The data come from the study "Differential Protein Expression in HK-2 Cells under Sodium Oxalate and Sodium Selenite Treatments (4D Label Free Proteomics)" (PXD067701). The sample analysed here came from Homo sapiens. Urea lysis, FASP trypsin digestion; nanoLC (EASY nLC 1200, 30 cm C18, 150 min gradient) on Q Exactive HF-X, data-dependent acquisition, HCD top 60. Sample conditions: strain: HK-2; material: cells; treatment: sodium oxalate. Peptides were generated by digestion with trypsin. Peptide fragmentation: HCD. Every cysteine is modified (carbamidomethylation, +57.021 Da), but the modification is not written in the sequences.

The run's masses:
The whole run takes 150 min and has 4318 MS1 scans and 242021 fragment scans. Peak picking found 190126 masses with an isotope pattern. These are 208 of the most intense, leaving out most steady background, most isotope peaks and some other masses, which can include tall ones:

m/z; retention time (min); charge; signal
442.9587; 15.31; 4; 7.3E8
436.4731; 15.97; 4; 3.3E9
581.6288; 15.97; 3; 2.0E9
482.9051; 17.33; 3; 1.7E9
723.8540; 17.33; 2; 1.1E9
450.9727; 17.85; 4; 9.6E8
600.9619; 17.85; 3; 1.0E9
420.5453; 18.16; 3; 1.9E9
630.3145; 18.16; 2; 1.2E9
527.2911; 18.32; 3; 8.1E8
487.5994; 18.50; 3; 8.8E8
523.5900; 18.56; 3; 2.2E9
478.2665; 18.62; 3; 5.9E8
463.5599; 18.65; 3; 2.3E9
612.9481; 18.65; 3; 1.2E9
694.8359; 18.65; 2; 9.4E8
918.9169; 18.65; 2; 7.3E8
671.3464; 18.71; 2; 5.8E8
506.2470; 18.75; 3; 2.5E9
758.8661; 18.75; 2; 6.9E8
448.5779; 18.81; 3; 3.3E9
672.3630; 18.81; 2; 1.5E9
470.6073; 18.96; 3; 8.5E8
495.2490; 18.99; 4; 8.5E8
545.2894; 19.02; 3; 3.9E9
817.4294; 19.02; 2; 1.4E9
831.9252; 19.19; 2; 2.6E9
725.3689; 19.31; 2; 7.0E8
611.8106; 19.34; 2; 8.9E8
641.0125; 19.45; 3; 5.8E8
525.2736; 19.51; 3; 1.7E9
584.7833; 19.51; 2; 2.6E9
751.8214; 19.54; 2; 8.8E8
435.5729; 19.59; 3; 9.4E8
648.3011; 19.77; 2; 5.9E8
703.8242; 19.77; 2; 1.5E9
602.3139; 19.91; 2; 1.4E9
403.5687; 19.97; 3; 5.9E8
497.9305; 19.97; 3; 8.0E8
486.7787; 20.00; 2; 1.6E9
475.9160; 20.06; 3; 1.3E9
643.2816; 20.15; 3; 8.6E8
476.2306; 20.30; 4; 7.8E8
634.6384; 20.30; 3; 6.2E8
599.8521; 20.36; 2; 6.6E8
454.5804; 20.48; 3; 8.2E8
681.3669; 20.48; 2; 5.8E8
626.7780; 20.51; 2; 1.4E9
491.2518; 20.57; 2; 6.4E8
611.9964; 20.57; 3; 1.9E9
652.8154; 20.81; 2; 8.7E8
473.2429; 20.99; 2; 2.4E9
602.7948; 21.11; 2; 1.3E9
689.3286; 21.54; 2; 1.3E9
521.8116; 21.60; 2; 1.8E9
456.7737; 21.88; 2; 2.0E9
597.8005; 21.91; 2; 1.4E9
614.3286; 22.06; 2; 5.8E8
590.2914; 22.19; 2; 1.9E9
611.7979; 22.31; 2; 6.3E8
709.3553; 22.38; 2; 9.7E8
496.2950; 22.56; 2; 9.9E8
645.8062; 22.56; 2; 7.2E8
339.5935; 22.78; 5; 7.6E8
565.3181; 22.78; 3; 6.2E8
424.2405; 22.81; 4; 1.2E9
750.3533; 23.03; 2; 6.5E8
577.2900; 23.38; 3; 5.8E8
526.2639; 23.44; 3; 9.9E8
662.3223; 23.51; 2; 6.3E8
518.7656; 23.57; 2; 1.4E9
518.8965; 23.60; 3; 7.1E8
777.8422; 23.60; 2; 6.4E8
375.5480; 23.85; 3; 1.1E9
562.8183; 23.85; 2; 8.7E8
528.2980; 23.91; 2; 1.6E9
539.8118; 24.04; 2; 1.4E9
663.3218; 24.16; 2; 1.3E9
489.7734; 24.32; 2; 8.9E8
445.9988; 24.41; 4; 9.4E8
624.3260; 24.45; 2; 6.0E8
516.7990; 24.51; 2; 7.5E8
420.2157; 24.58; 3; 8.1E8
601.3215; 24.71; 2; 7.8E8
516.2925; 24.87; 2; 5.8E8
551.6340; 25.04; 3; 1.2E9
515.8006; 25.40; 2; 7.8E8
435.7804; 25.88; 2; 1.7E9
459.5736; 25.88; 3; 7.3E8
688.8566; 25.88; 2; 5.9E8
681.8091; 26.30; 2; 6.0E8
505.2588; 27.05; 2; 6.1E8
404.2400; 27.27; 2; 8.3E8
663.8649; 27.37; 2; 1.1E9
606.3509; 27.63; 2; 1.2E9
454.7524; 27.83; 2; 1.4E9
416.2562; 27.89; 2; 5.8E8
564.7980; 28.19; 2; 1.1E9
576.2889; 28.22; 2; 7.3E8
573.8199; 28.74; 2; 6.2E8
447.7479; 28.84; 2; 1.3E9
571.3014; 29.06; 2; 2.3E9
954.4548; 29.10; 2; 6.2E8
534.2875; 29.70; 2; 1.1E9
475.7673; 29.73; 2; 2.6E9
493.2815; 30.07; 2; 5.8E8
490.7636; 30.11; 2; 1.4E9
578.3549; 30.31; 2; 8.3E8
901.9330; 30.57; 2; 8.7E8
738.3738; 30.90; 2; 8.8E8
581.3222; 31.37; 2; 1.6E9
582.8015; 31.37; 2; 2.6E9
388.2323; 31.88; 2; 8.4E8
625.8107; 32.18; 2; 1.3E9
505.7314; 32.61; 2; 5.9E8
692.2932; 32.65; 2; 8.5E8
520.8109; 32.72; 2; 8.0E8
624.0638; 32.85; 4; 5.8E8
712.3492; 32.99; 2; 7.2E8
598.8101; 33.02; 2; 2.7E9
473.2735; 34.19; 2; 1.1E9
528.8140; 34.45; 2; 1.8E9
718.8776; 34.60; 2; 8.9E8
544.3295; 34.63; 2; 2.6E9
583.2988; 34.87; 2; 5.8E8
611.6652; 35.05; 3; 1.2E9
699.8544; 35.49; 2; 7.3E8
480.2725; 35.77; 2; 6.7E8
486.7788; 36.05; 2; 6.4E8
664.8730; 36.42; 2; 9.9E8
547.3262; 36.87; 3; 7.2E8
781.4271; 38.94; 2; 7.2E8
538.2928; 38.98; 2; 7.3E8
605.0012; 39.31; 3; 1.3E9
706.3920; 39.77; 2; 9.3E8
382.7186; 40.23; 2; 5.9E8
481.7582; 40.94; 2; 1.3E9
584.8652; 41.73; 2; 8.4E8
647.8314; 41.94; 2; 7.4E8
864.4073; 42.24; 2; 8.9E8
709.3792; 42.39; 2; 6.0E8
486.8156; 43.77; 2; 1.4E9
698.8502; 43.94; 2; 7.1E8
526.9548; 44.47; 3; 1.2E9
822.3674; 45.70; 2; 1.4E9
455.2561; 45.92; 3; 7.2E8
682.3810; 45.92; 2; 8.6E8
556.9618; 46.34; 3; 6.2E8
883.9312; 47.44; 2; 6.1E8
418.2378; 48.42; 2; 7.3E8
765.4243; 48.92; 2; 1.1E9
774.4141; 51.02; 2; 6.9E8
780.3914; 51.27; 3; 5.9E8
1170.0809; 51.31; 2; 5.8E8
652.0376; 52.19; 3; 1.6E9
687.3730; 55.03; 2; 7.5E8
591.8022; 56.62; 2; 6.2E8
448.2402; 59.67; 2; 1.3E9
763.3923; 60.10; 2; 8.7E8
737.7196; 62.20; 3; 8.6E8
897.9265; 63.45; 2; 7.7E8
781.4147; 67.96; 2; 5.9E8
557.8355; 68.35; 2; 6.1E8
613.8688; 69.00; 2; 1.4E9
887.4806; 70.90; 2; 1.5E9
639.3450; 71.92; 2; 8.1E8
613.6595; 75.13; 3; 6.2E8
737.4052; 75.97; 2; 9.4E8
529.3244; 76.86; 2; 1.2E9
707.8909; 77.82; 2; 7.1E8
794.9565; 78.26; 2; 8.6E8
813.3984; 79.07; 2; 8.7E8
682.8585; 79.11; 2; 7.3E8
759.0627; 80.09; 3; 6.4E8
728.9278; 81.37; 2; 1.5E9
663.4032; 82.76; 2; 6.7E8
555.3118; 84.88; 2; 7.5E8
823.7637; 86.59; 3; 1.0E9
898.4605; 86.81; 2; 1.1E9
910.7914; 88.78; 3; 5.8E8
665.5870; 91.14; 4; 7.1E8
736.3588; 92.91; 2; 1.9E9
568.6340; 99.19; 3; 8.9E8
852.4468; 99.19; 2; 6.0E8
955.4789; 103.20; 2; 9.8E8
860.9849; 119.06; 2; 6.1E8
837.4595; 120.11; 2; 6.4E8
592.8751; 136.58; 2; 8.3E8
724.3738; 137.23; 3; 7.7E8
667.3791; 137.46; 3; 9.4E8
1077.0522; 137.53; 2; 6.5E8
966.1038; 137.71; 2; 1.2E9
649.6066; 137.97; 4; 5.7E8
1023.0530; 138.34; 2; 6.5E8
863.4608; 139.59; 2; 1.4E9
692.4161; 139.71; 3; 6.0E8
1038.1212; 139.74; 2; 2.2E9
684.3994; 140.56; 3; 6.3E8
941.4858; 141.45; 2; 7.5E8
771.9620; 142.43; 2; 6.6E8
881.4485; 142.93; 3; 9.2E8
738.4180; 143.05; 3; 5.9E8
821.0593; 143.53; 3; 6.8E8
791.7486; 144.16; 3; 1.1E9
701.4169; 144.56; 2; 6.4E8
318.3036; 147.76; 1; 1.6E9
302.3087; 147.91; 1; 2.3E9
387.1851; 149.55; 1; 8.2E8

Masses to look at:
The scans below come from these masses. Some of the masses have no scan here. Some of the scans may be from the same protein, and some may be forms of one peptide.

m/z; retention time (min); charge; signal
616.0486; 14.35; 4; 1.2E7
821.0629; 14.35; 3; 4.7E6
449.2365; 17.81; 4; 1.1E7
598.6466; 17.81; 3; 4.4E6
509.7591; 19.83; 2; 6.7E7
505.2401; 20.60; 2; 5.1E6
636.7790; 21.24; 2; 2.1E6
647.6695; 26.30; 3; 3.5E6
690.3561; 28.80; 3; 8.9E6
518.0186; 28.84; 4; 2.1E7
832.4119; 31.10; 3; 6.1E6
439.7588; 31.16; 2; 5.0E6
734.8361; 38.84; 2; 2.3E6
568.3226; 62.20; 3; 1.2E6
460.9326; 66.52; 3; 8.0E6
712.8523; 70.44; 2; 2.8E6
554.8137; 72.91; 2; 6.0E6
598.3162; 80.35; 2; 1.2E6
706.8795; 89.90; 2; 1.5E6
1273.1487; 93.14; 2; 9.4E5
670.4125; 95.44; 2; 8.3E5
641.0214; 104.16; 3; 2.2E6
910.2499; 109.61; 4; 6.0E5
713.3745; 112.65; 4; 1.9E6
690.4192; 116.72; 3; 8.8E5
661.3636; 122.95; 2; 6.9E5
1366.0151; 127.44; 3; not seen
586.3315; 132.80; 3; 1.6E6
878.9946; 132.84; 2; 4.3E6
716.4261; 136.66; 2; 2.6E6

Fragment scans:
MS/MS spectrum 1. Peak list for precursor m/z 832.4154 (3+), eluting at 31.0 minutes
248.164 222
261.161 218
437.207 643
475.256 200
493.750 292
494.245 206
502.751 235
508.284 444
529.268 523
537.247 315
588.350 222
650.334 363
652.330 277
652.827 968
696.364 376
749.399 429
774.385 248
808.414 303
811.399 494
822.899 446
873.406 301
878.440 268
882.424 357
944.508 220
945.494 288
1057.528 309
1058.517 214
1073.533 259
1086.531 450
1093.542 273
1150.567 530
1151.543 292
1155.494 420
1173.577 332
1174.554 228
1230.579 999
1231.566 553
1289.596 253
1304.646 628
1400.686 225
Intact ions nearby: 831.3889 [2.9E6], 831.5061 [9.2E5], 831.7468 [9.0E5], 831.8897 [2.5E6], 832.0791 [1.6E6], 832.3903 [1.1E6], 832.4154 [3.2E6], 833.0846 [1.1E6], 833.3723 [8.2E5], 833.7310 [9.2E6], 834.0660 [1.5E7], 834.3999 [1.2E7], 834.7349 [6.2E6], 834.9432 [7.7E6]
ID: YYLKYFSGAHDGDVYPAWSQK - doubtful
Explained peaks: 1230.579 b10, 1150.567 y10, 1093.542 b9, 878.440 b6, 502.751 b8-H2O^2+

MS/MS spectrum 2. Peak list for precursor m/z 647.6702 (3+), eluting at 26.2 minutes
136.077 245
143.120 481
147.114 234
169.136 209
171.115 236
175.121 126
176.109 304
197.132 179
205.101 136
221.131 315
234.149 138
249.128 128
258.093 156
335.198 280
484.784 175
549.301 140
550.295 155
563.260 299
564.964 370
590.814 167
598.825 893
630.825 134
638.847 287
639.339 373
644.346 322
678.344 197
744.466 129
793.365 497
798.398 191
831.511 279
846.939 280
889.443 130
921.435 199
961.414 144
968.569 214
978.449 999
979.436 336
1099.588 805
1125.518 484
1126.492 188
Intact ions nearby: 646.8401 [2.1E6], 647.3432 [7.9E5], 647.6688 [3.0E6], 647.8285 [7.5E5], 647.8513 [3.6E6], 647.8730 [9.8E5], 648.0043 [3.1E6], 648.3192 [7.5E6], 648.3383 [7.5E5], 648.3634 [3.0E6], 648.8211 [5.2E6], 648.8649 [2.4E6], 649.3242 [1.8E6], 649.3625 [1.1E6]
ID: FTPCQLLADHANSPNKK - doubtful
Explained peaks: 221.131 a2, 846.939 y15^2+, 147.114 y1, 798.398 y14^2+, 249.128 b2

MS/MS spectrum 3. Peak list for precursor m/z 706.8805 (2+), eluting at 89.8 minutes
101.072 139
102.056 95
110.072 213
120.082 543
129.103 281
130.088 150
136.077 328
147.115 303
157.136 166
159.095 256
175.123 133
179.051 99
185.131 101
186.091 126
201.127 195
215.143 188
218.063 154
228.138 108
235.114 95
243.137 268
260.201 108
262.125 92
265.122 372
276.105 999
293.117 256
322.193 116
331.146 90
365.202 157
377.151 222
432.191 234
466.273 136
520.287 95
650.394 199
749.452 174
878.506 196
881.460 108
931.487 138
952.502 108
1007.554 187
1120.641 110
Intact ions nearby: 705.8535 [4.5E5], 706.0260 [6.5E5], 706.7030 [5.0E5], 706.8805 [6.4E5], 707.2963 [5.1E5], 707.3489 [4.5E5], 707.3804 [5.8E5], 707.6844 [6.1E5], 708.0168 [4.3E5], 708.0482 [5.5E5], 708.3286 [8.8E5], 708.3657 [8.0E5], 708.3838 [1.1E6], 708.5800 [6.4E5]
ID: EYLEEVAITFAK - confident
Explained peaks: 120.082 immonium F, 265.122 a2, 136.077 immonium Y, 147.115 y1, 129.103 y1-H2O, 243.137 internal-LE, 293.117 b2, 650.394 y6, 878.506 y8, 201.127 y2-NH3, 215.143 internal-IT, 1007.554 y9, 157.136 internal-AI-CO, 130.088 y1-NH3, 466.273 y4, 1120.641 y10, 185.131 internal-AI, 102.056 a1

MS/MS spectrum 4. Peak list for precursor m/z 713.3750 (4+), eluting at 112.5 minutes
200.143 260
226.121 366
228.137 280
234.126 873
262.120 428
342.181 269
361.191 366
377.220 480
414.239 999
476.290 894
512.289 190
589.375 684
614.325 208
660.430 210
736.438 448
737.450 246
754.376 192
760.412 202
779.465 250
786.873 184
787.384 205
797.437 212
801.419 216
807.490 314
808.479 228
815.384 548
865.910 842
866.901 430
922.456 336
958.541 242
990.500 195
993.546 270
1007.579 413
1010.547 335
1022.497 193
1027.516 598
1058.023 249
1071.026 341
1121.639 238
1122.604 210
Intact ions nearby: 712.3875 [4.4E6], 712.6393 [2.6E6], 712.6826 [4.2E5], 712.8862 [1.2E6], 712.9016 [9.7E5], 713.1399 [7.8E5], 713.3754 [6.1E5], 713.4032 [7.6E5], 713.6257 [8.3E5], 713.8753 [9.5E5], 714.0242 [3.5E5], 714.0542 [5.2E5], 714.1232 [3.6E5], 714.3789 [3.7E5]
ID: no reliable match

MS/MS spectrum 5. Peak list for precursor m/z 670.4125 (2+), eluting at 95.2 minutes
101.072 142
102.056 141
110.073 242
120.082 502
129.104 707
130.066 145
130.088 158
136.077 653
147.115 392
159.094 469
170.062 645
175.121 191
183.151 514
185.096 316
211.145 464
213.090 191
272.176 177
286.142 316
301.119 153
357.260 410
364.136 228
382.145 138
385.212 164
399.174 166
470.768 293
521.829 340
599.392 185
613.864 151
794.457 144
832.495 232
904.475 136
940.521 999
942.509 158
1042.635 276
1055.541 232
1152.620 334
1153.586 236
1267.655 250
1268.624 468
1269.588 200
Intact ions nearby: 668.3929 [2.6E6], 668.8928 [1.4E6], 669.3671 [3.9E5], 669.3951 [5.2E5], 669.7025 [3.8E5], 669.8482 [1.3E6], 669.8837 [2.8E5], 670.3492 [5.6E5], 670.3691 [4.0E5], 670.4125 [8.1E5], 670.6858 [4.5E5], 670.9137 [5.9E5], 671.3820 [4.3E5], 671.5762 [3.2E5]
ID: IPSPLGYAAIPIK - fairly confident
Explained peaks: 129.104 y1-H2O, 136.077 immonium Y, 183.151 a2, 211.145 b2, 147.115 y1, 1042.635 y10, 832.495 y8, 130.088 y1-NH3, 613.864 y12^2+

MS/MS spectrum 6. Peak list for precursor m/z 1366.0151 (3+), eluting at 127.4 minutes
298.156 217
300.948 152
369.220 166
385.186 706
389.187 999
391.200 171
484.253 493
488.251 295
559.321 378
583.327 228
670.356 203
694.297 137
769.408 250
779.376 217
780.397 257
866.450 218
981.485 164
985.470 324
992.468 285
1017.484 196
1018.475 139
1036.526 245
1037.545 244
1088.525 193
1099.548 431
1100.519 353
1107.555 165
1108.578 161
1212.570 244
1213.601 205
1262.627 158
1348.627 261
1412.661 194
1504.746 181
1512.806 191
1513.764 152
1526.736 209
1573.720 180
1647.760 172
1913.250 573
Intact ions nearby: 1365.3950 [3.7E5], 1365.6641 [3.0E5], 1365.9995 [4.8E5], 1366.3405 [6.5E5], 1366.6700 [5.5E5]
ID: YINFEHNVAGQWNPVFMQPLPEEEIVIRDDQDPR - tentative
Explained peaks: 1213.601 y20^2+, 1017.484 b8, 1088.525 b9, 1504.746 y25^2+, 1573.720 b13, 391.200 b3

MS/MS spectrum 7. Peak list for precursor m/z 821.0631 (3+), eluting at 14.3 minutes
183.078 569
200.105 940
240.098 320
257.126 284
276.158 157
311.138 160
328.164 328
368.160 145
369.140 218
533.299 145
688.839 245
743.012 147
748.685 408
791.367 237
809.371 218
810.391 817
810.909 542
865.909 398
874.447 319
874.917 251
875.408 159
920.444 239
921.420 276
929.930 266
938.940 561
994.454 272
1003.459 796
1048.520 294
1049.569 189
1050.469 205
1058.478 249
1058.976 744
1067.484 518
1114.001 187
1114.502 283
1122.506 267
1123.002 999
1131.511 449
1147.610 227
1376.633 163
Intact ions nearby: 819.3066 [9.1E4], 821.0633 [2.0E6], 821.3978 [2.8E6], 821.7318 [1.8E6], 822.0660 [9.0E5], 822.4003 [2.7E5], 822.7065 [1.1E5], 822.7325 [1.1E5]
ID: AQQQEEQGSVNDVKEEEKEEK - confident
Explained peaks: 1123.002 y19-NH3^2+, 200.105 b2, 810.391 y14^2+, 1003.459 y17^2+, 1058.976 y18-NH3^2+, 183.078 b2-NH3, 938.940 y16^2+, 1067.484 y18^2+, 1131.511 y19^2+, 865.909 y15-NH3^2+, 328.164 b3, 1048.520 y8, 257.126 internal-QQ, 994.454 y17-H2O^2+, 1122.506 y19-H2O^2+, 929.930 y16-H2O^2+, 1058.478 y18-H2O^2+, 688.839 y11^2+, 791.367 y6, 1376.633 y11, 311.138 b3-NH3, 276.158 y2, 533.299 y4

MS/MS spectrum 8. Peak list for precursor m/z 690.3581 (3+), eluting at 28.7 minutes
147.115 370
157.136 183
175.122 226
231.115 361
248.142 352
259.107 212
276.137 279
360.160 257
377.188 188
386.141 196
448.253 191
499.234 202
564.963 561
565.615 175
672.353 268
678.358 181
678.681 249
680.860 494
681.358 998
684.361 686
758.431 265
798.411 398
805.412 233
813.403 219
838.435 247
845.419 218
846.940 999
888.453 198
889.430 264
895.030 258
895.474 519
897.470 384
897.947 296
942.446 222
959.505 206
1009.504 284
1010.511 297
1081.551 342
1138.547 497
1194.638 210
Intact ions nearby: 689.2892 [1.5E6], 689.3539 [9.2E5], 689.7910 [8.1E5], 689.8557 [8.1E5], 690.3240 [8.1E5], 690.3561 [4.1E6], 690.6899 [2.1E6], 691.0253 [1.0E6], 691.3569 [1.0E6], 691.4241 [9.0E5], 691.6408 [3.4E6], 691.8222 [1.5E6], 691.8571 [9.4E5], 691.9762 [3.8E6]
ID: QFTPCQLLADHANSPNKK - confident
Explained peaks: 846.940 y15^2+, 564.963 y15^3+, 798.411 y14^2+, 897.470 y16^2+, 147.115 y1, 248.142 a2, 1081.551 y10, 1010.511 y9, 276.137 b2, 758.431 y7, 360.160 b3-NH3, 838.435 y15-NH3^2+, 259.107 b2-NH3, 1194.638 y11, 888.453 y16-H2O^2+, 377.188 b3

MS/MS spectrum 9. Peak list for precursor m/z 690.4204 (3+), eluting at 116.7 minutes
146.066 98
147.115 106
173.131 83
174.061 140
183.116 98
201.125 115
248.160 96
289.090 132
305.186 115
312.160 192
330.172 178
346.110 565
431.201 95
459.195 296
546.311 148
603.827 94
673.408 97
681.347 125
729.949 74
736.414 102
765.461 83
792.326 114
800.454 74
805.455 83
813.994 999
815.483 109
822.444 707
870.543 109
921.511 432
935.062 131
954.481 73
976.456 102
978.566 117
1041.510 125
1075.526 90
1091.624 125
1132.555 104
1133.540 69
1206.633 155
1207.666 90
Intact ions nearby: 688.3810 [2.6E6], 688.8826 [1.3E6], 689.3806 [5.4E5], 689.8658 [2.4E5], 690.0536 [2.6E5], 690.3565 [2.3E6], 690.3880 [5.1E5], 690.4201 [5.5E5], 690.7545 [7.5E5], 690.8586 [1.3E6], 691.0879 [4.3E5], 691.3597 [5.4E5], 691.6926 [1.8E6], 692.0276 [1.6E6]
ID: LSELPALGISGIRPTYILR - fairly confident
Explained peaks: 813.994 y15^2+, 312.160 b3-H2O, 330.172 b3, 935.062 y17^2+, 978.566 y18^2+, 201.125 b2, 870.543 y16^2+, 183.116 b2-H2O, 673.408 y12^2+, 765.461 y14^2+, 173.131 a2, 729.949 y13^2+

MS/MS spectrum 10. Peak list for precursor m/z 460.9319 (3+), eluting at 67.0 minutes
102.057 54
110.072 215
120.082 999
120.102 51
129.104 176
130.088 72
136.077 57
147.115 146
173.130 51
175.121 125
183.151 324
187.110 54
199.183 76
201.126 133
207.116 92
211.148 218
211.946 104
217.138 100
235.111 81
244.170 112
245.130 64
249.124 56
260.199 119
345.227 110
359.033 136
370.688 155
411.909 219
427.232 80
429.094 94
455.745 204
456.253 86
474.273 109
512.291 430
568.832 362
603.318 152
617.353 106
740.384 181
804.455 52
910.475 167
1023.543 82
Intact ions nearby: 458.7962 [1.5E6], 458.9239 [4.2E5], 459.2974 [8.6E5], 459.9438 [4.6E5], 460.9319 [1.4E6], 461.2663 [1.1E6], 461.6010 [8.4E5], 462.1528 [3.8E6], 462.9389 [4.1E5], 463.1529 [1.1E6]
ID: FPLLGLHEEGLR - confident
Explained peaks: 120.082 immonium F, 512.291 y9^2+, 568.832 y10^2+, 183.151 internal-PL-CO, 411.909 y11^3+, 211.148 internal-PL, 110.072 immonium H, 455.745 y8^2+, 740.384 y6, 910.475 y8, 370.688 y6^2+, 603.318 y5, 175.121 y1, 345.227 y3, 474.273 y4, 617.353 y11^2+, 217.138 a2, 456.253 y4-H2O, 1023.543 y9, 427.232 y7^2+, 245.130 b2, 102.057 immonium E

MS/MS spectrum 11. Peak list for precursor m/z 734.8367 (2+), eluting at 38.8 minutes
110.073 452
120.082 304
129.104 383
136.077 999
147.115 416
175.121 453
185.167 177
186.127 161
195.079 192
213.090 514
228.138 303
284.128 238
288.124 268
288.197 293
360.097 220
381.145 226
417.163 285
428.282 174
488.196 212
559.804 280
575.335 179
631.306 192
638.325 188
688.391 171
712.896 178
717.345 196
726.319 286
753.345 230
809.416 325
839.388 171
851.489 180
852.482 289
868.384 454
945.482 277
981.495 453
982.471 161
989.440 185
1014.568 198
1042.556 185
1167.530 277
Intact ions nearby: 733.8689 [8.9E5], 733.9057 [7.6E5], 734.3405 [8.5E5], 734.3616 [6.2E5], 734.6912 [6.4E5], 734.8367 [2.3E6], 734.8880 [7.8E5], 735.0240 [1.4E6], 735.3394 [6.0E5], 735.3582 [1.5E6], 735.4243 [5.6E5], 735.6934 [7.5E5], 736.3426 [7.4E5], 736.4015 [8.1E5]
ID: (ac)-STADALDDENTFK - confident
Explained peaks: 213.090 b2-H2O, 868.384 y7, 147.115 y1, 129.104 y1-H2O, 120.082 immonium F, 726.319 parent-NH3^2+, 417.163 b4, 1167.530 y10, 288.124 internal-TAD, 284.128 b3-H2O, 753.345 y6, 488.196 b5, 638.325 y5

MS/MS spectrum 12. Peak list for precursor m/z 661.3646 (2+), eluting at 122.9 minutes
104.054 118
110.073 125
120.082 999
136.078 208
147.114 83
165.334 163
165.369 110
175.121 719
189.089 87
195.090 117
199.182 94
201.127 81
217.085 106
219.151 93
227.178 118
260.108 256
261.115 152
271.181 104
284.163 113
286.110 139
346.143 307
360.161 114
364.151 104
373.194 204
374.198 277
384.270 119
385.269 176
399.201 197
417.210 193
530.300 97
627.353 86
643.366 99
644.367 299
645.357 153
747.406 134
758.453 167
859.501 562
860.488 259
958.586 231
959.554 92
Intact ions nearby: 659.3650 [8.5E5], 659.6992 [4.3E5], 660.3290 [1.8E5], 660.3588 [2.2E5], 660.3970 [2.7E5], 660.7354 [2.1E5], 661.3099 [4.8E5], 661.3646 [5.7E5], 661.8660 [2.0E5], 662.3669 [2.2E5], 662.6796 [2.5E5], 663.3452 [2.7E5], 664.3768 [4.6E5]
ID: DTFVTLDEILR - confident
Explained peaks: 120.082 immonium F, 175.121 y1, 859.501 y7, 346.143 b3-H2O, 958.586 y8, 758.453 y6, 645.357 y5, 384.270 y3-NH3, 227.178 internal-IL, 217.085 b2, 271.181 y2-NH3, 364.151 b3, 199.182 internal-IL-CO, 189.089 a2, 627.353 y5-H2O, 201.127 internal-VT

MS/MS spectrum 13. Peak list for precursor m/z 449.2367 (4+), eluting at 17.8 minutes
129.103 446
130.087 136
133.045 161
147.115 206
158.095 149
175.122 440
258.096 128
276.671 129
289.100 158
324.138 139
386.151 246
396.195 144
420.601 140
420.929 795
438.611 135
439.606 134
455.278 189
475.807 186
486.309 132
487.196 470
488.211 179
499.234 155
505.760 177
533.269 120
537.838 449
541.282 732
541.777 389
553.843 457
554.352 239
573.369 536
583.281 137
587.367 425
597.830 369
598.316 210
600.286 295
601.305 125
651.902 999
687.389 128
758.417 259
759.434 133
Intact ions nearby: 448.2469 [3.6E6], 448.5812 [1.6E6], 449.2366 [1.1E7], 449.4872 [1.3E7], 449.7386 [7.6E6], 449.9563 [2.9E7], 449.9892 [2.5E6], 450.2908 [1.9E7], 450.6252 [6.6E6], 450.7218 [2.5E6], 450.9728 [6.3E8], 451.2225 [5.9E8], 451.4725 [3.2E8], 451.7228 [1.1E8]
ID: TPCQLLADHANSPNKK - confident
Explained peaks: 541.282 y10^2+, 487.196 b4, 129.103 y1-H2O, 597.830 y11^2+, 600.286 b5, 758.417 y7, 147.115 y1, 505.760 y9^2+, 133.045 immonium C(cam), 130.087 y1-NH3, 486.309 y4, 687.389 y6

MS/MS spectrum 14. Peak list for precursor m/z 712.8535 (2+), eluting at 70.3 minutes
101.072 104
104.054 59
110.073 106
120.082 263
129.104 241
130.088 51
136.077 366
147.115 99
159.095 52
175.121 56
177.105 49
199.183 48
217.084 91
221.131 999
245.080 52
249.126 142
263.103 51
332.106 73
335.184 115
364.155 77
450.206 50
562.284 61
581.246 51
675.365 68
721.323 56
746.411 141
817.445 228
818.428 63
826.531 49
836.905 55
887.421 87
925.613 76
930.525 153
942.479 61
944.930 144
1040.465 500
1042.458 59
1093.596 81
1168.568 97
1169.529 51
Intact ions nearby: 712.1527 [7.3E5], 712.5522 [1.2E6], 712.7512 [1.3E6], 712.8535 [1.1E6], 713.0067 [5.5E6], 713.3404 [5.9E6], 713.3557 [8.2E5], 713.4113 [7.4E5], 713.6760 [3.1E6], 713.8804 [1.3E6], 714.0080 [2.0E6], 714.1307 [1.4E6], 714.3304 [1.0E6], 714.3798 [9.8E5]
ID: GNCYLAALNCLR - confident
Explained peaks: 136.077 immonium Y, 817.445 y7, 930.525 y8, 746.411 y6, 1093.596 y9, 332.106 b3, 675.365 y5, 562.284 y4, 175.121 y1

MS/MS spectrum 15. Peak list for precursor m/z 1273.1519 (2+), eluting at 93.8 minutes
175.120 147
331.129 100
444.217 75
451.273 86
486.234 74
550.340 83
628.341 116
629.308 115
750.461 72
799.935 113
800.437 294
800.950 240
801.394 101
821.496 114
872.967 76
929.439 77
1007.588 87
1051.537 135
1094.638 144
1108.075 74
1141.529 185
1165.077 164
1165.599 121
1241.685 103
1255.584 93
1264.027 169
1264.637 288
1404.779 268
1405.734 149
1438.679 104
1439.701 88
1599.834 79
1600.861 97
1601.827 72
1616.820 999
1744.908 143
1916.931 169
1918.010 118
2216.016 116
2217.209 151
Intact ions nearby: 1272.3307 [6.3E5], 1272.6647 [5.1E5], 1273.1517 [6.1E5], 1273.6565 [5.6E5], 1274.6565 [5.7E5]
ID: SENLGQGDKPDYFSSVATVVYLR - confident
Explained peaks: 1616.820 y14, 1264.637 parent-NH3^2+, 1404.779 y12, 1141.529 b11, 1165.077 y21^2+, 175.120 y1, 1094.638 y10, 1744.908 y15, 1051.537 y19^2+, 821.496 y7, 799.935 y14-H2O^2+, 1241.685 y11, 331.129 b3, 1007.588 y9, 451.273 y3, 550.340 y4, 1599.834 y14-NH3, 929.439 b9, 872.967 y15^2+, 444.217 b4, 1108.075 y20^2+, 750.461 y6

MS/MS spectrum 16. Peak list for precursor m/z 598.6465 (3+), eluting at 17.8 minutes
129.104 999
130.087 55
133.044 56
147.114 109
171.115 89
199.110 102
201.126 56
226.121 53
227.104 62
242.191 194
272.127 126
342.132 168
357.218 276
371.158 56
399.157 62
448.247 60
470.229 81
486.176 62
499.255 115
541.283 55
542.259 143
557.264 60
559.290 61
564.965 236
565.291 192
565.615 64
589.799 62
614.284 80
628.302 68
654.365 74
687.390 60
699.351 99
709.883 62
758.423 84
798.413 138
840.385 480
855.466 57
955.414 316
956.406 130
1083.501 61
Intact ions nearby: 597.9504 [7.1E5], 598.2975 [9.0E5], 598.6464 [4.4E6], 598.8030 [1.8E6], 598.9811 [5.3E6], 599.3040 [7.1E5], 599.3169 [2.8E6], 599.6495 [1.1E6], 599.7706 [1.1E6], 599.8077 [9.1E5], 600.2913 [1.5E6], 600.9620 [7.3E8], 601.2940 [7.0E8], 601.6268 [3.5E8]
Same neutral mass as scan 13, in a different charge state and at about the same time. Shared peaks include scan 13's y1, y6, y7 and y10^2+.
ID: TPCQLLADHANSPNKK - fairly confident
Explained peaks: 129.104 y1-H2O, 564.965 y15^3+, 798.413 y14^2+, 147.114 y1, 199.110 b2, 171.115 a2, 758.423 y7, 654.365 y12^2+, 709.883 y13-NH3^2+, 687.390 y6, 448.247 y8^2+, 133.044 immonium C(cam), 541.283 y10^2+, 130.087 y1-NH3

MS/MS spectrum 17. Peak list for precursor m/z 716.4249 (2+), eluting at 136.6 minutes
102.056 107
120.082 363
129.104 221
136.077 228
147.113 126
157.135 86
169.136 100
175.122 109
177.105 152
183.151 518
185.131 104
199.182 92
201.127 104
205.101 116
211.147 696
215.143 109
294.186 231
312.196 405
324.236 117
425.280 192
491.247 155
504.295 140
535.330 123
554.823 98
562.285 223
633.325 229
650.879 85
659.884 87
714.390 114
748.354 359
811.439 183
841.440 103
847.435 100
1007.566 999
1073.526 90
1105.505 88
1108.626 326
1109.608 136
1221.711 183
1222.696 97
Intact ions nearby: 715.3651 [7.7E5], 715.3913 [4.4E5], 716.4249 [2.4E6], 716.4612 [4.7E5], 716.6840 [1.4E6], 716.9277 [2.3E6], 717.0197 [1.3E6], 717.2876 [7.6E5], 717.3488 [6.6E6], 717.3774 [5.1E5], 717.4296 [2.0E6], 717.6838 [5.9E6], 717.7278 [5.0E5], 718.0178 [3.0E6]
ID: LPLTPVFEGLAFK - confident
Explained peaks: 1007.566 y9, 211.147 b2, 183.151 a2, 312.196 internal-PLT, 120.082 immonium F, 1108.626 y10, 294.186 y2, 129.104 y1-H2O, 425.280 b4, 811.439 y7, 1221.711 y11, 504.295 y9^2+, 147.113 y1, 535.330 y5, 324.236 b3, 215.143 internal-LT, 102.056 immonium E, 185.131 internal-LA, 659.884 y12^2+, 157.135 internal-LA-CO, 650.879 y12-H2O^2+

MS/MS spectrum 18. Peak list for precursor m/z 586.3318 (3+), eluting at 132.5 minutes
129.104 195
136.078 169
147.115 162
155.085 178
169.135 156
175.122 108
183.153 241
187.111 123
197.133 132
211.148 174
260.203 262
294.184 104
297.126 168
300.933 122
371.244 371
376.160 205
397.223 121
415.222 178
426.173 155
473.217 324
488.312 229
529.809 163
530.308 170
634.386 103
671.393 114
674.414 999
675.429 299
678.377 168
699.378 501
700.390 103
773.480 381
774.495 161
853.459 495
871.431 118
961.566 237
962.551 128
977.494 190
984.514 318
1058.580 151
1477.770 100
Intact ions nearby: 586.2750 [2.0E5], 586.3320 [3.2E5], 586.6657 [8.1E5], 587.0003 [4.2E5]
ID: LPPYDIPGMVSVVELK - fairly confident
Explained peaks: 674.414 y6, 699.378 b6, 853.459 b8, 773.480 y7, 984.514 b9, 260.203 y2, 183.153 a2, 961.566 y9, 488.312 y4, 129.104 y1-H2O, 415.222 internal-SVVE, 211.148 b2, 530.308 y10^2+ 13C, 136.078 immonium Y, 529.809 y10^2+, 147.115 y1, 1058.580 y10

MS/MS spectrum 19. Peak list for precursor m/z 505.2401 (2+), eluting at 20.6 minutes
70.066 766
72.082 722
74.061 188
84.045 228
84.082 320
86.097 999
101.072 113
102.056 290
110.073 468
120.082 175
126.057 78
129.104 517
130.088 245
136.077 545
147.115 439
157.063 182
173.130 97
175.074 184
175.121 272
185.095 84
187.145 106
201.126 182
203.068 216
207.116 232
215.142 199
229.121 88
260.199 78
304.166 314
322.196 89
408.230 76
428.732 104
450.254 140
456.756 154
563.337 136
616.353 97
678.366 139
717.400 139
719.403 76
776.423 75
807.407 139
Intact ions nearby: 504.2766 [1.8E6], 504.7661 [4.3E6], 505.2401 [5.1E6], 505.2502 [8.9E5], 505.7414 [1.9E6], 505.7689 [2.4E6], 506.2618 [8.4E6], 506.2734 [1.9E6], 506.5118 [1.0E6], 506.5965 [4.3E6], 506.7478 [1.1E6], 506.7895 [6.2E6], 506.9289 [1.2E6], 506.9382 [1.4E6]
ID: SDEDIQFR - fairly confident
Explained peaks: 86.097 immonium L/I, 102.056 immonium E, 175.121 y1, 84.045 immonium E-H2O, 203.068 b2, 175.074 a2, 120.082 immonium F, 450.254 y3, 678.366 y5, 807.407 y6, 563.337 y4, 101.072 immonium Q

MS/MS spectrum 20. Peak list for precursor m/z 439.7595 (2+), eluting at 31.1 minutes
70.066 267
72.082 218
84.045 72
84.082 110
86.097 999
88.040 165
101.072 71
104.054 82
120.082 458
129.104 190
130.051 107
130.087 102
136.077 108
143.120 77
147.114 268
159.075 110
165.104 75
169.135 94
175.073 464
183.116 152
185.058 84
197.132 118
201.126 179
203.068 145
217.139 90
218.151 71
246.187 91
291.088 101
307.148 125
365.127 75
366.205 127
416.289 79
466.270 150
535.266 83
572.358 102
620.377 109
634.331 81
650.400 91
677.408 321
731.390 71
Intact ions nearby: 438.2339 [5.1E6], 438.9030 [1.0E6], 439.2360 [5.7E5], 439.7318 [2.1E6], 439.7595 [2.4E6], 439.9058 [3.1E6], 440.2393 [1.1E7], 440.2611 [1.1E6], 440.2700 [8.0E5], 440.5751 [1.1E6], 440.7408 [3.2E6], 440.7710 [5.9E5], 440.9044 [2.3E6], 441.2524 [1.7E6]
Relative to scan 3, this peptide measures about 534.24 Da lighter. The peaks in common include scan 3's y1, y4 and y6.
ID: EVAITFAK - tentative
Explained peaks: 86.097 immonium L/I, 120.082 immonium F, 147.114 y1, 72.082 immonium V, 129.104 y1-H2O, 201.126 a2, 466.270 y4, 84.082 immonium K-NH3, 130.087 y1-NH3, 650.400 y6, 84.045 immonium E-H2O, 218.151 y2

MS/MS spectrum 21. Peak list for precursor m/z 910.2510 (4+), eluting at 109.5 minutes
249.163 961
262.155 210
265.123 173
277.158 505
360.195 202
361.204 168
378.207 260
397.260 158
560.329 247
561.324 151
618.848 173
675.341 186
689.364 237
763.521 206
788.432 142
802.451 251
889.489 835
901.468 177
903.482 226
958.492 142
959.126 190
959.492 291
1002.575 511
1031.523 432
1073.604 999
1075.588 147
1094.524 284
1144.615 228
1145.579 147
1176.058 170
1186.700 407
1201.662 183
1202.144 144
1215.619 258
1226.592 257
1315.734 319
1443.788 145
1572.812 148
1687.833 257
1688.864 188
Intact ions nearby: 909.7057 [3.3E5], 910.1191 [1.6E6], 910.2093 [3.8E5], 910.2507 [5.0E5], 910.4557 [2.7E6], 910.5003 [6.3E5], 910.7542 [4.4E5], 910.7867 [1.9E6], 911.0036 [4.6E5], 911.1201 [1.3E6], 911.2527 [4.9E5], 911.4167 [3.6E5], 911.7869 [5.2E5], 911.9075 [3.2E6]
ID: unassigned

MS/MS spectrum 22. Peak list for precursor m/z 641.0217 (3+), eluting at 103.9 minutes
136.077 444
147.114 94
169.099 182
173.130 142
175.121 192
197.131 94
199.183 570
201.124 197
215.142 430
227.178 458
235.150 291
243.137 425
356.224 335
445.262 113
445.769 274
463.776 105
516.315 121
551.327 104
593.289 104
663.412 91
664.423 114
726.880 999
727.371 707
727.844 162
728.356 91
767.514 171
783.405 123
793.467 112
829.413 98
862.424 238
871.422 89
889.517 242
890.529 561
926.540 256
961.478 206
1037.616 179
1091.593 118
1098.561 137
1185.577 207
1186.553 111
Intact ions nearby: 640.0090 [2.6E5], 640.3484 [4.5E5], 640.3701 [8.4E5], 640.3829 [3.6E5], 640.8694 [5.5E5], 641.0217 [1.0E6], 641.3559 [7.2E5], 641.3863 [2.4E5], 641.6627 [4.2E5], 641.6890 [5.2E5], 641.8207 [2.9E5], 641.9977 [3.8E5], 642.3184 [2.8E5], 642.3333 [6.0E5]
ID: LLEIPAVSHVCADLLDR - confident
Explained peaks: 726.880 y13^2+, 199.183 a2, 227.178 b2, 356.224 b3, 862.424 y7, 1185.577 y10, 961.478 y8, 175.121 y1, 1098.561 y9, 783.405 y14^2+, 516.315 y4, 593.289 y10^2+

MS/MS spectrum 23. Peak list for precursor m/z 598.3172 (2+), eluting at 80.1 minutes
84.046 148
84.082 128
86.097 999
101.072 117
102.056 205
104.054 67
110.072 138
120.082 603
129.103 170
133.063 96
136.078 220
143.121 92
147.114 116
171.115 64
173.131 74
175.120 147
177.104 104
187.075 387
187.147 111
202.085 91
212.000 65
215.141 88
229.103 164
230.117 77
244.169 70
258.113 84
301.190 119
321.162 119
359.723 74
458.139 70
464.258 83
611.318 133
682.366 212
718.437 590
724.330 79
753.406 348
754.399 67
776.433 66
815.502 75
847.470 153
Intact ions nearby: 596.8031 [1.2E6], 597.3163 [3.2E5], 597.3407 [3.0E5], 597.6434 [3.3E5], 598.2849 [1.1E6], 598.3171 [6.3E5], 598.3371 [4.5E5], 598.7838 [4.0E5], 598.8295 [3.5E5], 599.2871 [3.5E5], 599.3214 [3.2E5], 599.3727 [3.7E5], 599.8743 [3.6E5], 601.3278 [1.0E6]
ID: SGGFEPFSVLR - leaning
Explained peaks: 86.097 immonium L/I, 120.082 immonium F, 718.437 y6, 102.056 immonium E, 847.470 y7, 84.046 immonium E-H2O, 175.120 y1, 202.085 b3

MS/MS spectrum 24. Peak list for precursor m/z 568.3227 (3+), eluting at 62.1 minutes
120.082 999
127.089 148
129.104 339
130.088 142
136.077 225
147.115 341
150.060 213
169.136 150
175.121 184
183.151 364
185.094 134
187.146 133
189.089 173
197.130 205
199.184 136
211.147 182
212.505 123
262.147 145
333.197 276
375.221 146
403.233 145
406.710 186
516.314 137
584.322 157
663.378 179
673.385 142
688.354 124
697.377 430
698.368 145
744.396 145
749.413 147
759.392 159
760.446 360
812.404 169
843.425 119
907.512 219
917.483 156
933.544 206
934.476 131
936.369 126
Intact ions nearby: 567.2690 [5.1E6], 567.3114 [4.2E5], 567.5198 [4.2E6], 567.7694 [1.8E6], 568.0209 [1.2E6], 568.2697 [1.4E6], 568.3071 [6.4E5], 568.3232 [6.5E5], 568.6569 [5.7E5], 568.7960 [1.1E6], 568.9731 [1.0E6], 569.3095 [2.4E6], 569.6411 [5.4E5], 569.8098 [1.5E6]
ID: VPIPEHIDIYHLTR - leaning
Explained peaks: 697.377 y11^2+, 136.077 immonium Y, 197.130 b2, 175.121 y1, 584.322 y9^2+, 917.483 y7, 169.136 a2, 673.385 b6, 688.354 y11-H2O^2+

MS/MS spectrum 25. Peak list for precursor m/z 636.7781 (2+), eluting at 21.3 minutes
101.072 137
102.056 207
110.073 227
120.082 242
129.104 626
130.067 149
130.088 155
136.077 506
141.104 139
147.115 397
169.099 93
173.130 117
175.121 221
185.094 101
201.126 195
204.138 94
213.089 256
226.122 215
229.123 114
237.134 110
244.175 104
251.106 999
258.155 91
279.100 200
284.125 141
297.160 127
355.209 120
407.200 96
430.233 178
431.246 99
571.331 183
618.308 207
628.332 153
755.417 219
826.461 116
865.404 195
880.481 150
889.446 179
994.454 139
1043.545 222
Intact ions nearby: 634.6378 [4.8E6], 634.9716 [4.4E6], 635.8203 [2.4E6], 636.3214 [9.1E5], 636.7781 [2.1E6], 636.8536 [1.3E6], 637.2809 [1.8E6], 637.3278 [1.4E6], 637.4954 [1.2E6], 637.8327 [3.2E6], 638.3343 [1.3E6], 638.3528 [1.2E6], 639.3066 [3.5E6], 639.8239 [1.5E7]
ID: DYETEVEMEK - leaning
Explained peaks: 251.106 a2, 129.104 y1-H2O, 136.077 immonium Y, 147.115 y1, 102.056 immonium E, 279.100 b2, 865.404 y7, 130.088 y1-NH3, 994.454 y8, 407.200 y3

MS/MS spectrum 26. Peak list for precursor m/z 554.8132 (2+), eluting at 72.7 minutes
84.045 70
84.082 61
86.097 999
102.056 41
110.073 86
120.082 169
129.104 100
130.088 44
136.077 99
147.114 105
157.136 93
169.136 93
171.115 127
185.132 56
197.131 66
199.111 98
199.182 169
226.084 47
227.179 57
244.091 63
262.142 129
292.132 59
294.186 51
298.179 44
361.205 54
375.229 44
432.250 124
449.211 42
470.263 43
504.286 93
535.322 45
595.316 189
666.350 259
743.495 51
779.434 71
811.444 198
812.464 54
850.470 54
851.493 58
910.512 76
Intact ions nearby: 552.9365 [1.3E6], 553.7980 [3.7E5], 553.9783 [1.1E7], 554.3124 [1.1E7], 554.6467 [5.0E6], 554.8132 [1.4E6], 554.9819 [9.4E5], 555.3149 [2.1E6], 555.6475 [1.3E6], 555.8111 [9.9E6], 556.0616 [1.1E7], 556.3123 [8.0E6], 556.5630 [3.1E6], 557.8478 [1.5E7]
Compared with scan 17, the neutral mass is about 323.22 Da lighter. Recurring here: that scan's y1, y2, y7 and y9^2+.
ID: TPVFEGLAFK - confident
Explained peaks: 86.097 immonium L/I, 811.444 y7, 120.082 immonium F, 171.115 a2, 147.114 y1, 129.104 y1-H2O, 199.111 b2, 169.136 internal-PV-CO, 157.136 internal-LA-CO, 504.286 y9^2+, 910.512 y8, 84.045 immonium E-H2O, 197.131 internal-PV, 84.082 immonium K-NH3, 185.132 internal-LA, 294.186 y2, 130.088 y1-NH3, 298.179 b3, 102.056 immonium E

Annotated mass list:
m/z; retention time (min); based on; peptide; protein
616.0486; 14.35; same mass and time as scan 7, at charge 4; AQQQEEQGSVNDVKEEEKEEK; LAS1L
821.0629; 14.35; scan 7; AQQQEEQGSVNDVKEEEKEEK; LAS1L
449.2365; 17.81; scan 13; TPCQLLADHANSPNKK; HADHA
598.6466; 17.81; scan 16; TPCQLLADHANSPNKK; HADHA
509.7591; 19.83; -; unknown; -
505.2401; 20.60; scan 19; SDEDIQFR; HADHA
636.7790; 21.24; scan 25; DYETEVEMEK (uncertain); NUP160, if the peptide is right
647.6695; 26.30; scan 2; FTPCQLLADHANSPNKK (only a guess); HADHA, if the peptide is right
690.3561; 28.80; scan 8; QFTPCQLLADHANSPNKK; HADHA
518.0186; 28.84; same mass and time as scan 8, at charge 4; QFTPCQLLADHANSPNKK; HADHA
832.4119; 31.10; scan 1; YYLKYFSGAHDGDVYPAWSQK (only a guess); ZBTB7A, if the peptide is right
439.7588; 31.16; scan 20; EVAITFAK (uncertain); HADHA, if the peptide is right
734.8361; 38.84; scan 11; (ac)-STADALDDENTFK; MRE11
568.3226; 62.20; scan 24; VPIPEHIDIYHLTR (uncertain); ABCF2, if the peptide is right
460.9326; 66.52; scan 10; FPLLGLHEEGLR; COG4
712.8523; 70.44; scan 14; GNCYLAALNCLR; NUP160
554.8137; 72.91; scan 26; TPVFEGLAFK; NUP160
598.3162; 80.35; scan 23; SGGFEPFSVLR (uncertain); MRE11, if the peptide is right
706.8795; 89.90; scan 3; EYLEEVAITFAK; HADHA
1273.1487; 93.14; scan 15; SENLGQGDKPDYFSSVATVVYLR; RPA1
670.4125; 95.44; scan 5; IPSPLGYAAIPIK; RRP7A
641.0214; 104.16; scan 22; LLEIPAVSHVCADLLDR; ZBTB7A
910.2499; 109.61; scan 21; unknown; -
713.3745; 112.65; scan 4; unknown; -
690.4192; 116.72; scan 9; LSELPALGISGIRPTYILR; LAS1L
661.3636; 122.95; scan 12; DTFVTLDEILR; MRE11
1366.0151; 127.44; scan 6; YINFEHNVAGQWNPVFMQPLPEEEIVIRDDQDPR (uncertain); NUP160, if the peptide is right
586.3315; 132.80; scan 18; LPPYDIPGMVSVVELK; NUP160
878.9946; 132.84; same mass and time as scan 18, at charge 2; LPPYDIPGMVSVVELK; NUP160
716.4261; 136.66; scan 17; LPLTPVFEGLAFK; NUP160

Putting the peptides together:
- Scans 3, 8, 13, 16 and 19: 4 peptides of Trifunctional enzyme subunit alpha, mitochondrial (HADHA, P40939). These scans cover residues 238-249, 669-676 and 743-760 of its 763 residues. Scans 2 and 20 may belong here too.
- Scans 7 and 9: 2 peptides of Ribosomal biogenesis protein LAS1L (LAS1L, Q9Y4W2). These scans cover residues 403-421 and 552-572 of its 734 residues.
- Scans 11 and 12: 2 peptides of Double-strand break repair protein MRE11 (MRE11, P49959). These scans cover residues 2-14 and 35-45 of its 708 residues. Scan 23 may belong here too.
- Scans 14, 17, 18 and 26: 4 peptides of Nuclear pore complex protein Nup160 (NUP160, Q12769). These scans cover residues 243-258, 1122-1133 and 1237-1249 of its 1436 residues. Scans 6 and 25 may belong here too.